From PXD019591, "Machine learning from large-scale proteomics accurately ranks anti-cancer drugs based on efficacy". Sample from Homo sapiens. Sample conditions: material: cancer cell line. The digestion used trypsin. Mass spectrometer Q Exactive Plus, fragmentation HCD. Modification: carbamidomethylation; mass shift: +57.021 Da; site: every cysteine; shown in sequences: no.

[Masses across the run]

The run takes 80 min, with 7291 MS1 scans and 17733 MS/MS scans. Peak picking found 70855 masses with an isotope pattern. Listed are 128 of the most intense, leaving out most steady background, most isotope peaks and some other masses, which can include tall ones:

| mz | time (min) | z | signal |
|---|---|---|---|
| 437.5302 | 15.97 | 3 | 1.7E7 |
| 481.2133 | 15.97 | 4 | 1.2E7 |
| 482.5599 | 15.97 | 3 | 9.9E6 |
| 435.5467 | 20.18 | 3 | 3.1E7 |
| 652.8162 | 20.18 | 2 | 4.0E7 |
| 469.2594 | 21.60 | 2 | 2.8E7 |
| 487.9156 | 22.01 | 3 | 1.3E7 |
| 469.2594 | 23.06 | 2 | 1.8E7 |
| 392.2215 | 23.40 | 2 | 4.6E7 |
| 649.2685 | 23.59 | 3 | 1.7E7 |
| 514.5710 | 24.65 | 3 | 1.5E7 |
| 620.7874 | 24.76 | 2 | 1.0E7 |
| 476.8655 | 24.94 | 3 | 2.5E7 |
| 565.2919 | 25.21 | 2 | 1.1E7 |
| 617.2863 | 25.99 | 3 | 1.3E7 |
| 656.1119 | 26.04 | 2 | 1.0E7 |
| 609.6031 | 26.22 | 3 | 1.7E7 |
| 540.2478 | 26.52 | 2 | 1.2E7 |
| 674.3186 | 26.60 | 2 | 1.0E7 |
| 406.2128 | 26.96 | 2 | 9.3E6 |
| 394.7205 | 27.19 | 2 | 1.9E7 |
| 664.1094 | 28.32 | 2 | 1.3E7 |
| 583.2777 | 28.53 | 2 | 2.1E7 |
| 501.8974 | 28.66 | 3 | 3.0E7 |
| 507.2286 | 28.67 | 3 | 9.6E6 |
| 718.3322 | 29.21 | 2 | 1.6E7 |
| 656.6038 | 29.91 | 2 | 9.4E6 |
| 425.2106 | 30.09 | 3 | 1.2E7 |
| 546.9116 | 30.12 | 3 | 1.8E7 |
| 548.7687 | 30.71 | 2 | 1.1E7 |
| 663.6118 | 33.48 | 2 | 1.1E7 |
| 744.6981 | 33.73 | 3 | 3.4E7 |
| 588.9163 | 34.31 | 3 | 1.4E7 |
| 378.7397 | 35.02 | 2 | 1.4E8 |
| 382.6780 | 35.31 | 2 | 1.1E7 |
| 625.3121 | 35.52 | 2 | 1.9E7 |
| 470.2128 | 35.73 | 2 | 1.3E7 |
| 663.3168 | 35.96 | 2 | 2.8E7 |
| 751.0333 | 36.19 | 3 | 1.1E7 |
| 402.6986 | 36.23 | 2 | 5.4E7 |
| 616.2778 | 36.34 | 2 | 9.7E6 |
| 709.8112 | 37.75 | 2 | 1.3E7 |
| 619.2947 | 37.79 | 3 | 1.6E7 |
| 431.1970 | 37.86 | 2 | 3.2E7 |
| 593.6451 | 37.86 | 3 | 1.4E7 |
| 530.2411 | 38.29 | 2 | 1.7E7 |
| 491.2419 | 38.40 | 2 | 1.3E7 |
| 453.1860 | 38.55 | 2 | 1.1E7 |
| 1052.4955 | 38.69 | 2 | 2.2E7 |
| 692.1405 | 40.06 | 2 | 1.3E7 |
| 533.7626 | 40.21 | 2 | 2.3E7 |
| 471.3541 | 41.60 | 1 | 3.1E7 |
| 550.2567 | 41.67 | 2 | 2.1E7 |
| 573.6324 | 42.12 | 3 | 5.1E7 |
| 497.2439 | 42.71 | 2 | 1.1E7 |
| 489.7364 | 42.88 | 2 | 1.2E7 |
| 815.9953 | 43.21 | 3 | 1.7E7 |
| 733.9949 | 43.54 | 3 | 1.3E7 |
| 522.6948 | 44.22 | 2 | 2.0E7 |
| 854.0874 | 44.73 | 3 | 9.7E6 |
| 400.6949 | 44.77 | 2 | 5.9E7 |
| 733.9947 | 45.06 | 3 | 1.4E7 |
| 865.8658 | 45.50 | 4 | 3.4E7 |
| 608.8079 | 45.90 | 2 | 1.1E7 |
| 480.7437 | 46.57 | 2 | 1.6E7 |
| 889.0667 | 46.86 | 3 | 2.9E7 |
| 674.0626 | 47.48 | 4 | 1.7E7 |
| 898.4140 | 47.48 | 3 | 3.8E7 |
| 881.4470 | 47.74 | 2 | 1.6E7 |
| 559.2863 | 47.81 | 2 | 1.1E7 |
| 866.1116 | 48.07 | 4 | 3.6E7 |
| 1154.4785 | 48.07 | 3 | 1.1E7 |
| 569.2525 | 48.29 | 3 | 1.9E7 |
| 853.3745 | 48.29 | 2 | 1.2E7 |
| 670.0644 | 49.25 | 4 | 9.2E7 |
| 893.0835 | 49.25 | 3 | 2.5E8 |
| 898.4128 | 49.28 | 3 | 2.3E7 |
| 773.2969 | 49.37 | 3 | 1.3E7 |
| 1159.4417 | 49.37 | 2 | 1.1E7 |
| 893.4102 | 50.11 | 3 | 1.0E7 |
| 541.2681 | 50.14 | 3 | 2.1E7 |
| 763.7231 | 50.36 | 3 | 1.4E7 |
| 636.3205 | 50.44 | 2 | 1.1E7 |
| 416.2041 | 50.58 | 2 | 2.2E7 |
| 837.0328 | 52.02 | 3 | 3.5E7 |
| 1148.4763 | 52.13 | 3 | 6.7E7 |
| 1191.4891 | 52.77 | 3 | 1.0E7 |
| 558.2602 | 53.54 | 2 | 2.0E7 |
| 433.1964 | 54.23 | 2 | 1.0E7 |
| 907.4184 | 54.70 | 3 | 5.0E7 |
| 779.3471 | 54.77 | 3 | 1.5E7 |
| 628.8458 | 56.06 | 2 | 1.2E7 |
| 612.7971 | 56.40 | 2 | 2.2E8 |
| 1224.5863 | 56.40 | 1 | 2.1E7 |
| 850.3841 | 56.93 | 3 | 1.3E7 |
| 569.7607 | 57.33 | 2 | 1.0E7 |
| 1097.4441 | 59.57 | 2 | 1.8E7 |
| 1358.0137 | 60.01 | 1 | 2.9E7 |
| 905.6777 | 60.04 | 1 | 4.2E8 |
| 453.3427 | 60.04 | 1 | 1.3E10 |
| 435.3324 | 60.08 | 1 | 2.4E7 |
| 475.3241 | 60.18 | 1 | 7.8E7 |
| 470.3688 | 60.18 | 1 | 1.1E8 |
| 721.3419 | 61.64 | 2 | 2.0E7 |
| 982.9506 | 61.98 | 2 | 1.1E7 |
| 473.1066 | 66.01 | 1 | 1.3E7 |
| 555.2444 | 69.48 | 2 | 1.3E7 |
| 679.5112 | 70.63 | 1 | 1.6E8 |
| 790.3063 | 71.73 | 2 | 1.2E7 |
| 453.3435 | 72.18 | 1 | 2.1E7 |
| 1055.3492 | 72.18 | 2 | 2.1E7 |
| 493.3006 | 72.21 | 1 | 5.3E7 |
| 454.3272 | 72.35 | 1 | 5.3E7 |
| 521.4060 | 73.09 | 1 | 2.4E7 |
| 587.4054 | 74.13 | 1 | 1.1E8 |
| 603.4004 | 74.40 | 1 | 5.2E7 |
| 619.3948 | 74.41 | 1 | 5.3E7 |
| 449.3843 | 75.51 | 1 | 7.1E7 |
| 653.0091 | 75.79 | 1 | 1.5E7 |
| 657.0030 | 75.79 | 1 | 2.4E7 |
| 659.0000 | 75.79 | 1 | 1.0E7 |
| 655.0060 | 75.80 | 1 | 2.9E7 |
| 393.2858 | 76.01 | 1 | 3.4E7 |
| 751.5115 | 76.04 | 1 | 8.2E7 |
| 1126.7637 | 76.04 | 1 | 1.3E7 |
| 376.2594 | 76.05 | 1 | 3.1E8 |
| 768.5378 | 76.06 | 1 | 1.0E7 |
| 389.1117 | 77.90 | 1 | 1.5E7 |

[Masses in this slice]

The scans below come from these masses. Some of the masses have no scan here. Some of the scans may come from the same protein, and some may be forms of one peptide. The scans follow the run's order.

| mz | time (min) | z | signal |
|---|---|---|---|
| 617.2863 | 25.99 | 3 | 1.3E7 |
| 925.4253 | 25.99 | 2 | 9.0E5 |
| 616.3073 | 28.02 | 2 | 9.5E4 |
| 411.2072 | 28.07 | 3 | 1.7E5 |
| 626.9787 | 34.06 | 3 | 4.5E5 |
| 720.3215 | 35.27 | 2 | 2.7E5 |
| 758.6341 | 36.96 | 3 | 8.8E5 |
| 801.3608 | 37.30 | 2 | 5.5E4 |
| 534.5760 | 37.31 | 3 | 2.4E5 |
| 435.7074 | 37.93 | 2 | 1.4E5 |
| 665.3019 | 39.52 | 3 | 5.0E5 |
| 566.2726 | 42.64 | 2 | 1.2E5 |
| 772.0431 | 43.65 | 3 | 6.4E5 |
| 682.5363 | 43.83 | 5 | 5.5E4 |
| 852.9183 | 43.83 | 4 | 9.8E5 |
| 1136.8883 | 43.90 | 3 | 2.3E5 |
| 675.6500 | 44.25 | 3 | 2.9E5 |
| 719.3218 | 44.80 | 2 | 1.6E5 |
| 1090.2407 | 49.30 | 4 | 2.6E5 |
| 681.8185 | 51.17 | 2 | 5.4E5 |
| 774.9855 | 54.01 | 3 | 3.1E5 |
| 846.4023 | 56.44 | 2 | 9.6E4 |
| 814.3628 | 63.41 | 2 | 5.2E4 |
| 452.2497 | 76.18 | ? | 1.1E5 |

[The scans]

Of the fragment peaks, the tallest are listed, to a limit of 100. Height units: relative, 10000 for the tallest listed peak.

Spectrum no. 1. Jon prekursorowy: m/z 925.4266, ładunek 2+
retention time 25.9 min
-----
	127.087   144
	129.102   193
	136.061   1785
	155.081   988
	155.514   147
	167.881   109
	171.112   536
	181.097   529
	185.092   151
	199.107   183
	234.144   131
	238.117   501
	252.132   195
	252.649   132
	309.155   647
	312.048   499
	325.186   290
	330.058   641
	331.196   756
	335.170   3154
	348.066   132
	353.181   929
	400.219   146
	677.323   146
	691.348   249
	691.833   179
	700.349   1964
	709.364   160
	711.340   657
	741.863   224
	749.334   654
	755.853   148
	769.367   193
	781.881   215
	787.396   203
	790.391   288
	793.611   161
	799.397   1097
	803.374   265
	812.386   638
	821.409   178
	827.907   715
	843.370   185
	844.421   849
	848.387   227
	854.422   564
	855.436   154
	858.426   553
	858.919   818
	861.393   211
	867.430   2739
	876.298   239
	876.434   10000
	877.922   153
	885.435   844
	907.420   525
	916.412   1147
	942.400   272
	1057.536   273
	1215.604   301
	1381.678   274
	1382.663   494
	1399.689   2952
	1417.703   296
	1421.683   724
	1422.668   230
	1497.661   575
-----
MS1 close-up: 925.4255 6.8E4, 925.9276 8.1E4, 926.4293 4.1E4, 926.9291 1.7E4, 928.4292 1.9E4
Peak labels:
- y2 +SK, 234.144
- y3 +P, 331.196
- y9, 942.400
- y15, 1497.661
- y15++, 749.334
- y17++ +PT, 848.387
- b2 +PG, 155.081
- b3 +P, 252.132
- b4 +T, 353.181
- y1-H2O, 129.102
- y4-H3PO4, 400.219
- y8-H3PO4, 787.396
- y9-H3PO4, 844.421
- y11-H3PO4, 1057.536
- y13-H3PO4, 1215.604
- y15-H3PO4, 1399.689
- y15-H3PO4++, 700.349
- y17-H3PO4++, 799.397
- y18-H3PO4++, 827.907
- b4-H2O, 335.170
- b8-H2O, 677.323
- b16-H3PO4, 1421.683
- b16-H3PO4++, 711.340
- b18-H3PO4++, 803.374
- b18-H2O++, 843.370
- a2, 127.087
- a4, 325.186
- p-H3PO4++, 876.434
- p-H2O++, 916.412
- int(PT-CO), 171.112
- int(PT-H2O), 181.097
- int(PS), 185.092
- int(PT), 199.107
Best candidate: PGPTPSGTNVGSSGRS[Phospho]PSK
P(correct): 0.85
Other possibilities: PGPTPSGTNVGSS[Phospho]GRSPSK [0.10]; PGPTPSGTNVGS[Phospho]SGRSPSK [0.05]
The site of the modification is ambiguous.
Protein: Protein transport protein Sec61 subunit beta (SEC61B, P60468)

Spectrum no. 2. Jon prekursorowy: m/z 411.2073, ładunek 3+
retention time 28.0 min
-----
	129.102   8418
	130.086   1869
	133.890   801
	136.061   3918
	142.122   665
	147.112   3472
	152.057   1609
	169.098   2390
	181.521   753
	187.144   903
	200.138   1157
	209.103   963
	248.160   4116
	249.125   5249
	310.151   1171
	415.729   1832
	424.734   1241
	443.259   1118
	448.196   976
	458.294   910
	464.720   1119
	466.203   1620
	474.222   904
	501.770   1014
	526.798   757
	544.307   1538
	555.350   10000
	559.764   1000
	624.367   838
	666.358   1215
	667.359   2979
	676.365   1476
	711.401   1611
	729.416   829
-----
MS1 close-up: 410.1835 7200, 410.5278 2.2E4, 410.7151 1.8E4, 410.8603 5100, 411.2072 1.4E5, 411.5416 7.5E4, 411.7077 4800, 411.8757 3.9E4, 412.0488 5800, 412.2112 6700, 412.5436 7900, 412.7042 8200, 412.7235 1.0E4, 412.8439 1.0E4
Peak labels:
- y1 +K, 147.112
- y2 +T, 248.160
- y4 +PL, 458.294
- y5 +P, 555.350
- y10++, 559.764
- y1-H2O, 129.102
- y1-NH3, 130.086
- y6-H3PO4, 624.367
- y7-H3PO4, 711.401
- y8-H3PO4++, 424.734
- y8-H2O++, 464.720
- a2, 187.144
- int(TAH), 310.151
Best candidate: ITAHSS[Phospho]PPLTK
P(correct): 0.85
Other possibilities: ITAHS[Phospho]SPPLTK [0.10]
The site of the modification is ambiguous.
Protein: Probable JmjC domain-containing histone demethylation protein 2C (JMJD1C, Q15652)

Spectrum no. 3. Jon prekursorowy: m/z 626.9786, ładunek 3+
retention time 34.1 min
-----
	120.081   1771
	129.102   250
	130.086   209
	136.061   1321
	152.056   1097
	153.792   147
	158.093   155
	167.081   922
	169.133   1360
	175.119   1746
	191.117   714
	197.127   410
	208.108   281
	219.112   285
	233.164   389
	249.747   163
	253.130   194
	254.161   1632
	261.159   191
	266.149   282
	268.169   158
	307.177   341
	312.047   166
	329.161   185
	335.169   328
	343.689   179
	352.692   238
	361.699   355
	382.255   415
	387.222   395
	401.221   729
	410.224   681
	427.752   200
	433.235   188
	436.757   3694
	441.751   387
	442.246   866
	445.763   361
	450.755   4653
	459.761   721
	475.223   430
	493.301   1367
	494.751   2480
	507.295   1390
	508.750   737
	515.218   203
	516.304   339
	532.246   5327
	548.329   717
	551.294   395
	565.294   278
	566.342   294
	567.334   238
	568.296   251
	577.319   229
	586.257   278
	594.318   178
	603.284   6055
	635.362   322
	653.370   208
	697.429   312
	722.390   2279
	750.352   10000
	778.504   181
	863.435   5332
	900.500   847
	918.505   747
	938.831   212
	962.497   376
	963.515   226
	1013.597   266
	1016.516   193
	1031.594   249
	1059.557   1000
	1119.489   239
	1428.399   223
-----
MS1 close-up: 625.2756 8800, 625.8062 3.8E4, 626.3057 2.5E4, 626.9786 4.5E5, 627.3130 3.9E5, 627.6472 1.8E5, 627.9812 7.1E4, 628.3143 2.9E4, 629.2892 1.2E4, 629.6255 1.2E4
Peak labels:
- y1 +R, 175.119
- y4 +GQD, 475.223
- y5 +G, 532.246
- y6 +A, 603.284
- y7 +F, 750.352
- y8 +I, 863.435
- y9 +V, 962.497
- y10 +P, 1059.557
- b2 +RP, 254.161
- b3 +K, 382.255
- b5 +PS, 566.342
- b6 +S, 653.370
- b9++ +S[Phospho]PV, 508.750
- b10++ +I, 565.294
- y1-NH3, 158.093
- y5-NH3, 515.218
- y6-NH3, 586.257
- b5-H2O, 548.329
- b6-H2O, 635.362
- b7-H3PO4, 722.390
- b7-H3PO4++, 361.699
- b8-H3PO4++, 410.224
- b9-H3PO4, 918.505
- b9-H3PO4++, 459.761
- b10-H3PO4, 1031.594
- b10-H3PO4++, 516.304
- p-H3PO4+++, 594.318
- int(PV-CO), 169.133
- int(FA-CO), 191.117
- int(PV), 197.127
- int(FA), 219.112
- int(IF-CO), 233.164
- int(IF), 261.159
- Imm-F, 120.081
Best candidate: RPKPSSS[Phospho]PVIFAGGQDR
P(correct): 0.95
Other possibilities: none close
Protein: Poly(rC)-binding protein 2 (PCBP2, Q15366)

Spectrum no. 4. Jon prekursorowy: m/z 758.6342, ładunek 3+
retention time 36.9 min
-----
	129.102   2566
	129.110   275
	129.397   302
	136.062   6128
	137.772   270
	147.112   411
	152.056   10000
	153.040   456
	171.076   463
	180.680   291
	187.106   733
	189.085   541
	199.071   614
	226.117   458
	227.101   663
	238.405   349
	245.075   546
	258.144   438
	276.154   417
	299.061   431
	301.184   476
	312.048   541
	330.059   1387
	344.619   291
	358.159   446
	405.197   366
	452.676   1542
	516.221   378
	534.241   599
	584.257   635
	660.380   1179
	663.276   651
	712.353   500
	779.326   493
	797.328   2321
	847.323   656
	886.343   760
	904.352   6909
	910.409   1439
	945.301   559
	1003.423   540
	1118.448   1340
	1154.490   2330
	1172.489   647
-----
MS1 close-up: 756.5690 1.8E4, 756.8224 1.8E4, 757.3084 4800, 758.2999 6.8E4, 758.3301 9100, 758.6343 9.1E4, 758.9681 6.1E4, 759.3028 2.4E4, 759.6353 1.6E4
Peak labels:
- y1 +K, 147.112
- y2 +E, 276.154
- y3 +E, 405.197
- y4 +E, 534.241
- y5 +E, 663.276
- y7 +S[Phospho]D, 945.301
- b10, 1172.489
- y1-H2O, 129.102
- y2-H2O, 258.144
- y4-H2O, 516.221
- y7-H3PO4, 847.323
- y8-H3PO4, 904.352
- y8-H3PO4++, 452.676
- y9-H3PO4, 1003.423
- y10-H3PO4, 1118.448
- b2-H2O, 199.071
- b7-H2O, 797.328
- b8-H2O, 910.409
- b10-H2O, 1154.490
- a2, 189.085
- int(PE), 227.101
- int(ED), 245.075
- int(IED), 358.159
- int(PEIED), 584.257
Best candidate: ESEDKPEIEDVGS[Phospho]DEEEEK with an M+1 precursor
P(correct): 0.90
Other possibilities: none close
Protein: Heat shock protein HSP 90-alpha (HSP90AA1, P07900)

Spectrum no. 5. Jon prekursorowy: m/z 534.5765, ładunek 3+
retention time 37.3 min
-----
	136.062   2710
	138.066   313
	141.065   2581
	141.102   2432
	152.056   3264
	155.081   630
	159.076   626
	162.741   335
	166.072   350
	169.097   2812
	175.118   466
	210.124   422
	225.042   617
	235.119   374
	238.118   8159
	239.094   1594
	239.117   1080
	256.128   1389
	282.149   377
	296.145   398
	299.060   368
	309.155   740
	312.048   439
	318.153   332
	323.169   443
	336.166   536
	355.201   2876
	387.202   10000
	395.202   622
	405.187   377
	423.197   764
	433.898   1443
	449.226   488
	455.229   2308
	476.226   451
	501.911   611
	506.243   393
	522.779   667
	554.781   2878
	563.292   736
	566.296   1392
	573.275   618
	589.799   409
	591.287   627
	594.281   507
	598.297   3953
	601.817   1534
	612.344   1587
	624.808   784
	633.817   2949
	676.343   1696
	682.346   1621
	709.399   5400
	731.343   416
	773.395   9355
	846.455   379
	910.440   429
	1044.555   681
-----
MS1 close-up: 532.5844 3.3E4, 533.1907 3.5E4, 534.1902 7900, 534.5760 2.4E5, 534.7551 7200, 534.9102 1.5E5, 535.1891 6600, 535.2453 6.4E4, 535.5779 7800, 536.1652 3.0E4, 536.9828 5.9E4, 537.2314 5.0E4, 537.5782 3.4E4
Peak labels:
- y1 +R, 175.118
- y4 +M[Oxidation]SP, 506.243
- y6 +GL, 676.343
- y7 +P, 773.395
- y7++, 387.202
- y10++ +PTH, 554.781
- y11++ +S, 598.297
- y12++ +A, 633.817
- y13++ +P, 682.346
- y13+++, 455.229
- y6-CH4SO, 612.344
- y7-CH4SO, 709.399
- y7-CH4SO++, 355.201
- y8-CH4SO, 846.455
- y10-CH4SO, 1044.555
- y10-CH4SO++, 522.779
- y11-CH4SO++, 566.296
- y12-CH4SO++, 601.817
- y12-H2O++, 624.808
- b2-H3PO4, 141.065
- b3-H3PO4, 238.118
- b4-H3PO4, 309.155
- b7-H3PO4, 594.281
- b8-H3PO4, 731.343
- b12-H3PO4++, 573.275
- p-H3PO4+++, 501.911
- int(AP-CO), 141.102
- int(PG), 155.081
- int(AS), 159.076
- int(AP), 169.097
- int(HP), 235.119
- int(PAS), 256.128
- int(PTH-H2O), 318.153
- int(PTH), 336.166
- int(SPTH), 423.197
- int(PASPTH), 591.287
Best candidate: S[Phospho]APASPTHPGLM[Oxidation]SPR
P(correct): 0.99
Other possibilities: none close
Protein: Forkhead box protein K1 (FOXK1, P85037)

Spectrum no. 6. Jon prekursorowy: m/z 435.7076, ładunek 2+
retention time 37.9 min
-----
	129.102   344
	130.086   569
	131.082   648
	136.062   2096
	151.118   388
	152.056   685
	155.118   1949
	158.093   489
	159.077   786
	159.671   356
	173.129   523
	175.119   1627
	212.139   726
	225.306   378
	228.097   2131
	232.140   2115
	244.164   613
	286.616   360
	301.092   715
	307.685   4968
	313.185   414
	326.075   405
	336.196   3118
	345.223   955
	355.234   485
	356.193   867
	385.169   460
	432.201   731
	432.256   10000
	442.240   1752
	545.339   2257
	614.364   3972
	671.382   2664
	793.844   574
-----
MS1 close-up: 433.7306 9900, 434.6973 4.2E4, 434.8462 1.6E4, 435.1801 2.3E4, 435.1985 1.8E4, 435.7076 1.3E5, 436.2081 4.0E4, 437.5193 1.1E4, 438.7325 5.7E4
Peak labels:
- y1 +R, 175.119
- y2 +G, 232.140
- y3 +L, 345.223
- y4 +S, 432.256
- y5 +I, 545.339
- b2 +TG, 159.077
- b3 +S[Phospho], 326.075
- y1-NH3, 158.093
- y6-H3PO4, 614.364
- y6-H3PO4++, 307.685
- y7-H3PO4, 671.382
- y7-H3PO4++, 336.196
- b3-H3PO4, 228.097
- a2, 131.082
Best candidate: TGS[Phospho]ISLGR
P(correct): 0.99
Other possibilities: none close
Protein: StAR-related lipid transfer protein 13 (STARD13, Q9Y3M8)

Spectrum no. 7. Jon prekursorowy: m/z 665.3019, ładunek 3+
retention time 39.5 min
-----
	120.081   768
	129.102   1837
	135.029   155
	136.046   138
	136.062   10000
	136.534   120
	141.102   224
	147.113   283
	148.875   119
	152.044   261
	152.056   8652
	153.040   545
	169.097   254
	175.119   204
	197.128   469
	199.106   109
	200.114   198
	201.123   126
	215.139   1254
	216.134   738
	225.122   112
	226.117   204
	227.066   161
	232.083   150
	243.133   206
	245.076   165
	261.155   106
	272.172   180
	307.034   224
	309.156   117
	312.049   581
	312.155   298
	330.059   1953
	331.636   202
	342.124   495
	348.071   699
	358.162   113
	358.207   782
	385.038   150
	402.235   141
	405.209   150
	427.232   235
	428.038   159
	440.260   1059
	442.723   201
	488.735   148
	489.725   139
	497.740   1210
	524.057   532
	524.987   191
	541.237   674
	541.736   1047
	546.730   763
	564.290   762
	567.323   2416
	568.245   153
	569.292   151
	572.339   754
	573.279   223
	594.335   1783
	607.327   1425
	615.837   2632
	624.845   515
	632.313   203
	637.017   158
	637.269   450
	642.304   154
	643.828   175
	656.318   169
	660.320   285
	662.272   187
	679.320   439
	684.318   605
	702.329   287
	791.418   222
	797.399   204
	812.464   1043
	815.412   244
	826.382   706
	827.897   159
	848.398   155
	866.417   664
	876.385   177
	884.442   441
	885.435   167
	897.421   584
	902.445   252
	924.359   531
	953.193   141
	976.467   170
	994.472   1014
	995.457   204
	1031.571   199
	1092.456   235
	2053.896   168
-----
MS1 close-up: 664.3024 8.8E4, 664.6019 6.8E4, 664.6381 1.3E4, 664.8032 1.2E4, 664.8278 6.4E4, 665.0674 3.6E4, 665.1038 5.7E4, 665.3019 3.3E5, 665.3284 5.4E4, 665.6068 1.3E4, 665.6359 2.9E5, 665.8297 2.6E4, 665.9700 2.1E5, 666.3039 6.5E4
Peak labels:
- y1 +K, 147.113
- y2 +N, 261.155
- y3 +P, 358.207
- y5++ +HS[Phospho], 331.636
- y7 +FD, 924.359
- y9 +PA, 1092.456
- y9++, 546.730
- y15++, 876.385
- b2 +EL, 243.133
- b6, 702.329
- b7 +L, 815.412
- b8 +S, 902.445
- y1-H2O, 129.102
- y4-H3PO4, 427.232
- y5-H3PO4, 564.290
- y6-H3PO4, 679.320
- y7-H3PO4, 826.382
- y8-H3PO4, 897.421
- y9-H3PO4, 994.472
- y9-H3PO4++, 497.740
- b2-H2O, 225.122
- b3-H2O, 312.155
- b5-H2O, 569.292
- b6-H2O, 684.318
- b7-H2O, 797.399
- b8-H2O, 884.442
- b8-H2O++, 442.723
- a2, 215.139
- int(EDL), 358.162
- Imm-F, 120.081
Best candidate: ELSKEDLSPAFDHS[Phospho]PNK
P(correct): 0.99
Other possibilities: none close
Protein: Tyrosine-protein phosphatase non-receptor type 2 (PTPN2, P17706)

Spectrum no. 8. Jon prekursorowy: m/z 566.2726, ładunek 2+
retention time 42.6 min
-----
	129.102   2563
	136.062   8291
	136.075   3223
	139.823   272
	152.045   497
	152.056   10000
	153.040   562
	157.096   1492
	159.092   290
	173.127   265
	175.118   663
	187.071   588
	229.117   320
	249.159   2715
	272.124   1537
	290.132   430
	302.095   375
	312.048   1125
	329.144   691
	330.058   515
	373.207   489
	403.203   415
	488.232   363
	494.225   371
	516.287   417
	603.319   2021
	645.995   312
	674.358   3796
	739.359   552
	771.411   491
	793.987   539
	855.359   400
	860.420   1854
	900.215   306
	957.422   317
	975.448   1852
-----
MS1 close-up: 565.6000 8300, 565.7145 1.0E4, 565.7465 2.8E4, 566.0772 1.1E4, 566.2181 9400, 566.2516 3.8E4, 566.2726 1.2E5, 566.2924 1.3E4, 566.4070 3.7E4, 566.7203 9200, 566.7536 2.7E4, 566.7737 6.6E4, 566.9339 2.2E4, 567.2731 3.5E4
Peak labels:
- y1 +R, 175.118
- y3 +NN, 403.203
- y4 +I, 516.287
- y5 +S, 603.319
- y6 +A, 674.358
- y8 +GE, 860.420
- y9 +D, 975.448
- y9++, 488.232
- b1 +[Carbamyl]-L, 157.096
- b2 +D, 272.124
- b3 +G, 329.144
- b9, 957.422
- a1, 129.102
- int(DGE), 302.095
Best candidate: [Carbamyl]-LDGEASINNR
P(correct): 0.85
Other possibilities: none close
Protein: Activator of 90 kDa heat shock protein ATPase homolog 1 (AHSA1, O95433)

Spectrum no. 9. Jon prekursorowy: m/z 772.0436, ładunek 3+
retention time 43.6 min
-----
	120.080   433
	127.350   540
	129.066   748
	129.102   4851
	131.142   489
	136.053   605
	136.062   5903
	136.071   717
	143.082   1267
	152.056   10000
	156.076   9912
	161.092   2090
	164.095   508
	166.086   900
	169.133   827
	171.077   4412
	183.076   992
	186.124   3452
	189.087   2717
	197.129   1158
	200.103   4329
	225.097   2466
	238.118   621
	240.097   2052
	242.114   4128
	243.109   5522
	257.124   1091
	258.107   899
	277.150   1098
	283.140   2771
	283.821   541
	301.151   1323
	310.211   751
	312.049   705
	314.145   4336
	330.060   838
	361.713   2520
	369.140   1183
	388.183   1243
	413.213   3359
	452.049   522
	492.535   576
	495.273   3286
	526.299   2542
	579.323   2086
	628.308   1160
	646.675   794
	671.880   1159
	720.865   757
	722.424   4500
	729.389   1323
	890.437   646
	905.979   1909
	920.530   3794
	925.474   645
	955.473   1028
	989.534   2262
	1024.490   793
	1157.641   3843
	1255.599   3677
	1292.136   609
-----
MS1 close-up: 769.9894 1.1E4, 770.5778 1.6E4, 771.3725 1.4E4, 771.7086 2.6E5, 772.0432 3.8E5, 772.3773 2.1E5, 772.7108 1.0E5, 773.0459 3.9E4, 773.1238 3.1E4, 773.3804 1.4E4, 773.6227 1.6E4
Peak labels:
- y10, 1255.599
- y10++, 628.308
- b2 +AG, 129.066
- b3 +E, 258.107
- b7, 729.389
- y1-H2O, 129.102
- y16-NH3++, 955.473
- b3-H2O, 240.097
- b4-H2O, 369.140
- b8-H2O++, 413.213
Best candidate: AGEETLKNSQPPWDQIQEDK with an M+1 precursor
P(correct): 0.35
Other possibilities: none close
Protein: Probable JmjC domain-containing histone demethylation protein 2C (JMJD1C, Q15652), if the peptide is right

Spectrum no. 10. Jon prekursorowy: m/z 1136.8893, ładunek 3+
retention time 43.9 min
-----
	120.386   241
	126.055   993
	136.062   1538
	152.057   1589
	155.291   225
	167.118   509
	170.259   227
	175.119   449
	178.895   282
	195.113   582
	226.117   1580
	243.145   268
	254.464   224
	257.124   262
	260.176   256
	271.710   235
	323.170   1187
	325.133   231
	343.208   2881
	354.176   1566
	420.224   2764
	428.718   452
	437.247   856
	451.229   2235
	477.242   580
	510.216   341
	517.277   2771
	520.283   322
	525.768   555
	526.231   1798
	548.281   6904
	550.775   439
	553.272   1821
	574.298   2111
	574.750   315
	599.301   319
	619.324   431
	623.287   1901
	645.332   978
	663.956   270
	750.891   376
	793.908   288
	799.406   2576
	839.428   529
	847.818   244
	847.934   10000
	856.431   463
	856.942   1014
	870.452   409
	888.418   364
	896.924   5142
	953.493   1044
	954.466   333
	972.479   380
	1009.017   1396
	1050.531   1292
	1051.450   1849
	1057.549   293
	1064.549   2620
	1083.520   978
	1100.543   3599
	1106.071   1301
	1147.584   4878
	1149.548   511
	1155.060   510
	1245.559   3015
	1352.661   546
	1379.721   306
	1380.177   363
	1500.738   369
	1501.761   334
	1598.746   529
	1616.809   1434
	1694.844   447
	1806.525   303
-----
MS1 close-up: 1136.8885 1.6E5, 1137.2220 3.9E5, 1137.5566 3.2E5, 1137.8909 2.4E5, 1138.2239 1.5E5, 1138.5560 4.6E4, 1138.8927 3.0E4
Peak labels:
- y1 +R, 175.119
- y3 +PA, 343.208
- y4 +S[Phospho], 510.216
- y9, 1051.450
- y9++, 526.231
- y10++ +P, 574.750
- y11 +P, 1245.559
- y11++, 623.287
- y14 +PQQ, 1598.746
- y16++ +PP, 896.924
- y21++, 1155.060
- y25++, 1380.177
- b5, 553.272
- b9, 972.479
- b10 +Q, 1100.543
- b15, 1616.809
- y8-H3PO4, 856.431
- y8-H3PO4++, 428.718
- y9-H3PO4, 953.493
- y9-H3PO4++, 477.242
- y10-H3PO4, 1050.531
- y10-H3PO4++, 525.768
- y11-H3PO4, 1147.584
- y11-H3PO4++, 574.298
- y14-H3PO4, 1500.738
- y14-H3PO4++, 750.891
- y15-H3PO4++, 799.406
- y16-H3PO4, 1694.844
- y16-H3PO4++, 847.934
- y16-NH3++, 888.418
- y19-H3PO4++, 1009.017
- y20-H3PO4++, 1057.549
- y21-H3PO4++, 1106.071
- y26-H3PO4++, 1379.721
- b9-H2O, 954.466
- b10-NH3, 1083.520
- int(PP-CO), 167.118
- int(PP), 195.113
- int(PQ), 226.117
- int(QQ), 257.124
- int(QPP), 323.170
- int(PQQ), 354.176
- int(QPPP), 420.224
- int(QQPP), 451.229
- int(PPPPQ), 517.277
- int(PPPQQ), 548.281
- int(PPPQQP), 645.332
Best candidate: APQQQPPPQQPPPPQPPPQQPPPPPSYS[Phospho]PAR
P(correct): 0.85
Other possibilities: APQQQPPPQQPPPPQPPPQQPPPPPS[Phospho]YSPAR [0.10]
The site of the modification is ambiguous.
Protein: Heterogeneous nuclear ribonucleoprotein U-like protein 1 (HNRNPUL1, Q9BUJ2)

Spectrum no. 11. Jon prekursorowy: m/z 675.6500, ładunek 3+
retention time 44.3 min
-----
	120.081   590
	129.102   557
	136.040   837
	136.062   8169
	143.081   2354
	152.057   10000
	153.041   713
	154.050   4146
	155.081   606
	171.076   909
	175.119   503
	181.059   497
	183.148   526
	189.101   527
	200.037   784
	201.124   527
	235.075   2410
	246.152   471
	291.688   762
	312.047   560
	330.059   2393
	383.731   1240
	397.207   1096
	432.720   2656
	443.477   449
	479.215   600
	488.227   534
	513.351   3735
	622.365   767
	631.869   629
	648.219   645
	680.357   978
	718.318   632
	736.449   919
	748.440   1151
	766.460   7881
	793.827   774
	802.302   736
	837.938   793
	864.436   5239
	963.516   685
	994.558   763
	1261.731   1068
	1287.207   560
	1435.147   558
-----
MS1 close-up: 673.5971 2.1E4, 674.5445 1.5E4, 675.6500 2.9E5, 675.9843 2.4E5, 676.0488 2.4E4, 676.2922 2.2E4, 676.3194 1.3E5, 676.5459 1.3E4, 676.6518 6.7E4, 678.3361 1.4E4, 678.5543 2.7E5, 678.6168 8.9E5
Peak labels:
- y4, 513.351
- y5 +S[Phospho], 680.357
- y7 +PS, 864.436
- y7++, 432.720
- b2 +SM[Oxidation], 235.075
- y1-H2O, 129.102
- y5-H3PO4++, 291.688
- y7-H3PO4, 766.460
- y7-H3PO4++, 383.731
- y12-H3PO4, 1261.731
- b2-CH4SO, 171.076
- b9-H2O, 802.302
- int(PGLE), 397.207
Best candidate: SM[Oxidation]GTGDTPGLEVPSS[Phospho]PLRK
P(correct): 0.65
Other possibilities: SM[Oxidation]GTGDTPGLEVPS[Phospho]SPLRK [0.25]
The site of the modification is ambiguous.
Protein: Zinc finger C3HC-type protein 1 (ZC3HC1, Q86WB0)

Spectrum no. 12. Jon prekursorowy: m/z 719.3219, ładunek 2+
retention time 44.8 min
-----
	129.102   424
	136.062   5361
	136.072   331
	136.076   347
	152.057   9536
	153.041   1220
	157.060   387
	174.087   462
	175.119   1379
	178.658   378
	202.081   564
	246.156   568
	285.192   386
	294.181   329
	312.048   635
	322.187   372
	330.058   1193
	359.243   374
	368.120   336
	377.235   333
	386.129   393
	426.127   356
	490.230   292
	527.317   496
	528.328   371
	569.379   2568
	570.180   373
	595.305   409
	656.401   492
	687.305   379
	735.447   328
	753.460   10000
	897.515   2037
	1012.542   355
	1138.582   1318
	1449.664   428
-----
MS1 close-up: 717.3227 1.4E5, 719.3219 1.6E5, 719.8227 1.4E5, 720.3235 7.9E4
Peak labels:
- y1 +R, 175.119
- y2 +A, 246.156
- y3 +L, 359.243
- y5 +PL, 569.379
- y7 +PS, 753.460
- y7++, 377.235
- y9 +GS, 897.515
- y10 +D, 1012.542
- b2 +NS, 202.081
- y7-H2O, 735.447
- y12-H3PO4, 1138.582
- a2, 174.087
Best candidate: NSGS[Phospho]DGSPSPLLAR
P(correct): 0.98
Other possibilities: none close
Protein: Nck-associated protein 5-like (NCKAP5L, Q9HCH0)

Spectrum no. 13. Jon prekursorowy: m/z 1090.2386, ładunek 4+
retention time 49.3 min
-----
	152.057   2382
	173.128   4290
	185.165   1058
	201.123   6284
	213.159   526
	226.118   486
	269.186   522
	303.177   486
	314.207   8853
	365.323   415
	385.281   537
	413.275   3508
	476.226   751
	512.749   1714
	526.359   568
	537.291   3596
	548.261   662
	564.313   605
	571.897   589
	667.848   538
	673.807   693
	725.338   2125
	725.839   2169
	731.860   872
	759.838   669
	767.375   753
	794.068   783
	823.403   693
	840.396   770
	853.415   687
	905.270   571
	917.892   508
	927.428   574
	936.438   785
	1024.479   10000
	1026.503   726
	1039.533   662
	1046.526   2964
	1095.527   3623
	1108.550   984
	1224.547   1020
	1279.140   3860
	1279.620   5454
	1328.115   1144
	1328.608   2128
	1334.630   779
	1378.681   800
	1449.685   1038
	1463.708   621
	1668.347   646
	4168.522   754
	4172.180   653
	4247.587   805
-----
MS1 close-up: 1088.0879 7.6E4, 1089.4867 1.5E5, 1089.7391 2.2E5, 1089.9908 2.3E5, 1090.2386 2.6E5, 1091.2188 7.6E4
Peak labels: nothing assigned
Best candidate: no peptide assigned

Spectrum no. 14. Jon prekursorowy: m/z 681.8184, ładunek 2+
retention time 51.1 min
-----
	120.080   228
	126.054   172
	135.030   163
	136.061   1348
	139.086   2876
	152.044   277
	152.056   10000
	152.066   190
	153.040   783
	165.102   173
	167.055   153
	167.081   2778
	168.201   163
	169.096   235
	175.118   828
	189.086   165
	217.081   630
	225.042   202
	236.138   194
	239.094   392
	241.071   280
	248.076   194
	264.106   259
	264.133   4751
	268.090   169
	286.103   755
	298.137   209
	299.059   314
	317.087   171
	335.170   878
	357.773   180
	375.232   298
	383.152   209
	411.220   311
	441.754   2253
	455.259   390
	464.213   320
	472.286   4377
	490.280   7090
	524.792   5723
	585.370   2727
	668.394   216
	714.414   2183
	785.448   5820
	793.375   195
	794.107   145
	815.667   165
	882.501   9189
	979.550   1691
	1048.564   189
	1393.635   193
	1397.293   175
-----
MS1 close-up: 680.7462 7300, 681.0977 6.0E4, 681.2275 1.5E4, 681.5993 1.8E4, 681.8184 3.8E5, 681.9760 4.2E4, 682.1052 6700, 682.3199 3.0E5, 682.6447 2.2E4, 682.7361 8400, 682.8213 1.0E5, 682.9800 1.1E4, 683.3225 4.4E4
Peak labels:
- y1 +R, 175.118
- y3 +SL, 375.232
- y4 +P, 472.286
- y5 +L, 585.370
- y6 +E, 714.414
- y7 +A, 785.448
- y8 +P, 882.501
- y8++, 441.754
- y9 +P, 979.550
- y9++, 490.280
- b2 +SE, 217.081
- y4-NH3, 455.259
- y10-H3PO4++, 524.792
- b3-H3PO4, 286.103
- b4-H3PO4, 383.152
- b8-H3PO4, 793.375
- a2, 189.086
- int(PA), 169.096
- int(PAE), 298.137
- int(PAEL), 411.220
Best candidate: SES[Phospho]PPAELPSLR
P(correct): 0.99
Other possibilities: none close
Protein: E3 ubiquitin-protein ligase TRIP12 (TRIP12, Q14669)

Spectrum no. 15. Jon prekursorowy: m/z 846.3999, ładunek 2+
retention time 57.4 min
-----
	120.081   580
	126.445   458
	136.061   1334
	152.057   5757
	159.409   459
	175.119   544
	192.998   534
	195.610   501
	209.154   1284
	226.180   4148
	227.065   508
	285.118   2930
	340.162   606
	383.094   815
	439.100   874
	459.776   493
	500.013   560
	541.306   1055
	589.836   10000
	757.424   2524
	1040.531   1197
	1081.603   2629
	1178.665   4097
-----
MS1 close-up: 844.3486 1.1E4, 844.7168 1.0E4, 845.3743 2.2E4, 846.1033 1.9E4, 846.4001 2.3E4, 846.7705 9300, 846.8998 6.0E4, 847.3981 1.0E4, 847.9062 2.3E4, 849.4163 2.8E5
Peak labels:
- y1 +R, 175.119
- y8, 757.424
- y11 +PNL, 1081.603
- y11++, 541.306
- y12 +P, 1178.665
- y12++, 589.836
- b3 +S[Phospho]NT, 383.094
- b3-H3PO4, 285.118
Best candidate: S[Phospho]NTMPPNLGNAGLLGR
P(correct): 0.75
Other possibilities: SNT[Phospho]MPPNLGNAGLLGR [0.15]
The site of the modification is ambiguous.
Protein: SH3KBP1-binding protein 1 (SHKBP1, Q8TBC3)

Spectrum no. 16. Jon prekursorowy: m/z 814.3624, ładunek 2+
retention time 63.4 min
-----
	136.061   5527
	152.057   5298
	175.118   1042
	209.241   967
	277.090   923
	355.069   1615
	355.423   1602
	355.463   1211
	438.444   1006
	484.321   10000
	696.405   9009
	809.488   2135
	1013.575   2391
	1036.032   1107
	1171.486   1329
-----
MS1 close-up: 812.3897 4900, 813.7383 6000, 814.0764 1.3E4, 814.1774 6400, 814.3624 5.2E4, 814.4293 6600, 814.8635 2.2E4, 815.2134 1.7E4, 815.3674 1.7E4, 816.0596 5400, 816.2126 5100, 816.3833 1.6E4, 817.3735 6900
Peak labels:
- y1 +R, 175.118
- y4 +PVL, 484.321
- y6 +PD, 696.405
- y7 +L, 809.488
- y9 +GF, 1013.575
Best candidate: TGS[Phospho]CEGFLPDPVLR
P(correct): 0.60
Other possibilities: T[Phospho]GSCEGFLPDPVLR [0.30]
The site of the modification is ambiguous.
Protein: WD repeat-containing protein 90 (WDR90, Q96KV7)

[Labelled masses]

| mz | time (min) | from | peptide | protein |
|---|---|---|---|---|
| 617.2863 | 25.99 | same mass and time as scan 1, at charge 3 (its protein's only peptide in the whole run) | PGPTPSGTNVGSSGRS[Phospho]PSK (site uncertain) | SEC61B (rests on one peptide) |
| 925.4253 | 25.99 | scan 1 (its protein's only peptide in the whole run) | PGPTPSGTNVGSSGRS[Phospho]PSK (site uncertain) | SEC61B (rests on one peptide) |
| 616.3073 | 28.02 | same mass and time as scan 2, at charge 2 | ITAHSS[Phospho]PPLTK (site uncertain) | JMJD1C |
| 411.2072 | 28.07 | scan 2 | ITAHSS[Phospho]PPLTK (site uncertain) | JMJD1C |
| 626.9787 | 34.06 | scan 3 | RPKPSSS[Phospho]PVIFAGGQDR | PCBP2 |
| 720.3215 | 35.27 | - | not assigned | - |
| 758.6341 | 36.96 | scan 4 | ESEDKPEIEDVGS[Phospho]DEEEEK with an M+1 precursor | HSP90AA1 |
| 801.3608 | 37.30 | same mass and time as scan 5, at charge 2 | S[Phospho]APASPTHPGLM[Oxidation]SPR | FOXK1 |
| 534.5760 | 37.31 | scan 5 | S[Phospho]APASPTHPGLM[Oxidation]SPR | FOXK1 |
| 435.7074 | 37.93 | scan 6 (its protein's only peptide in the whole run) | TGS[Phospho]ISLGR | STARD13 (rests on one peptide) |
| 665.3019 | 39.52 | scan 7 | ELSKEDLSPAFDHS[Phospho]PNK | PTPN2 |
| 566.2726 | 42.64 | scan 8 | [Carbamyl]-LDGEASINNR | AHSA1 |
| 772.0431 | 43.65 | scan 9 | AGEETLKNSQPPWDQIQEDK with an M+1 precursor (only a guess) | JMJD1C, if the peptide is right |
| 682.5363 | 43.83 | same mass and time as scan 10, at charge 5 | APQQQPPPQQPPPPQPPPQQPPPPPSYS[Phospho]PAR (site uncertain) | HNRNPUL1 |
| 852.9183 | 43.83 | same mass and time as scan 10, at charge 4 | APQQQPPPQQPPPPQPPPQQPPPPPSYS[Phospho]PAR (site uncertain) | HNRNPUL1 |
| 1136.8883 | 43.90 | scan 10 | APQQQPPPQQPPPPQPPPQQPPPPPSYS[Phospho]PAR (site uncertain) | HNRNPUL1 |
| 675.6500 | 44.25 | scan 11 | SM[Oxidation]GTGDTPGLEVPSS[Phospho]PLRK (site uncertain) | ZC3HC1 |
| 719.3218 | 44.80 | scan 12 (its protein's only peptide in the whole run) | NSGS[Phospho]DGSPSPLLAR | NCKAP5L (rests on one peptide) |
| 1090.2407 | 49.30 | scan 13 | not assigned | - |
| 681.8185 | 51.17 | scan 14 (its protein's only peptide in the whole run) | SES[Phospho]PPAELPSLR | TRIP12 (rests on one peptide) |
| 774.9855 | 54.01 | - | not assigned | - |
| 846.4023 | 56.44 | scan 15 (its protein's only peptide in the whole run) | S[Phospho]NTMPPNLGNAGLLGR (site uncertain) | SHKBP1 (rests on one peptide) |
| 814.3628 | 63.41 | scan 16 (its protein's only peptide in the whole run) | TGS[Phospho]CEGFLPDPVLR (site uncertain) | WDR90 (rests on one peptide) |
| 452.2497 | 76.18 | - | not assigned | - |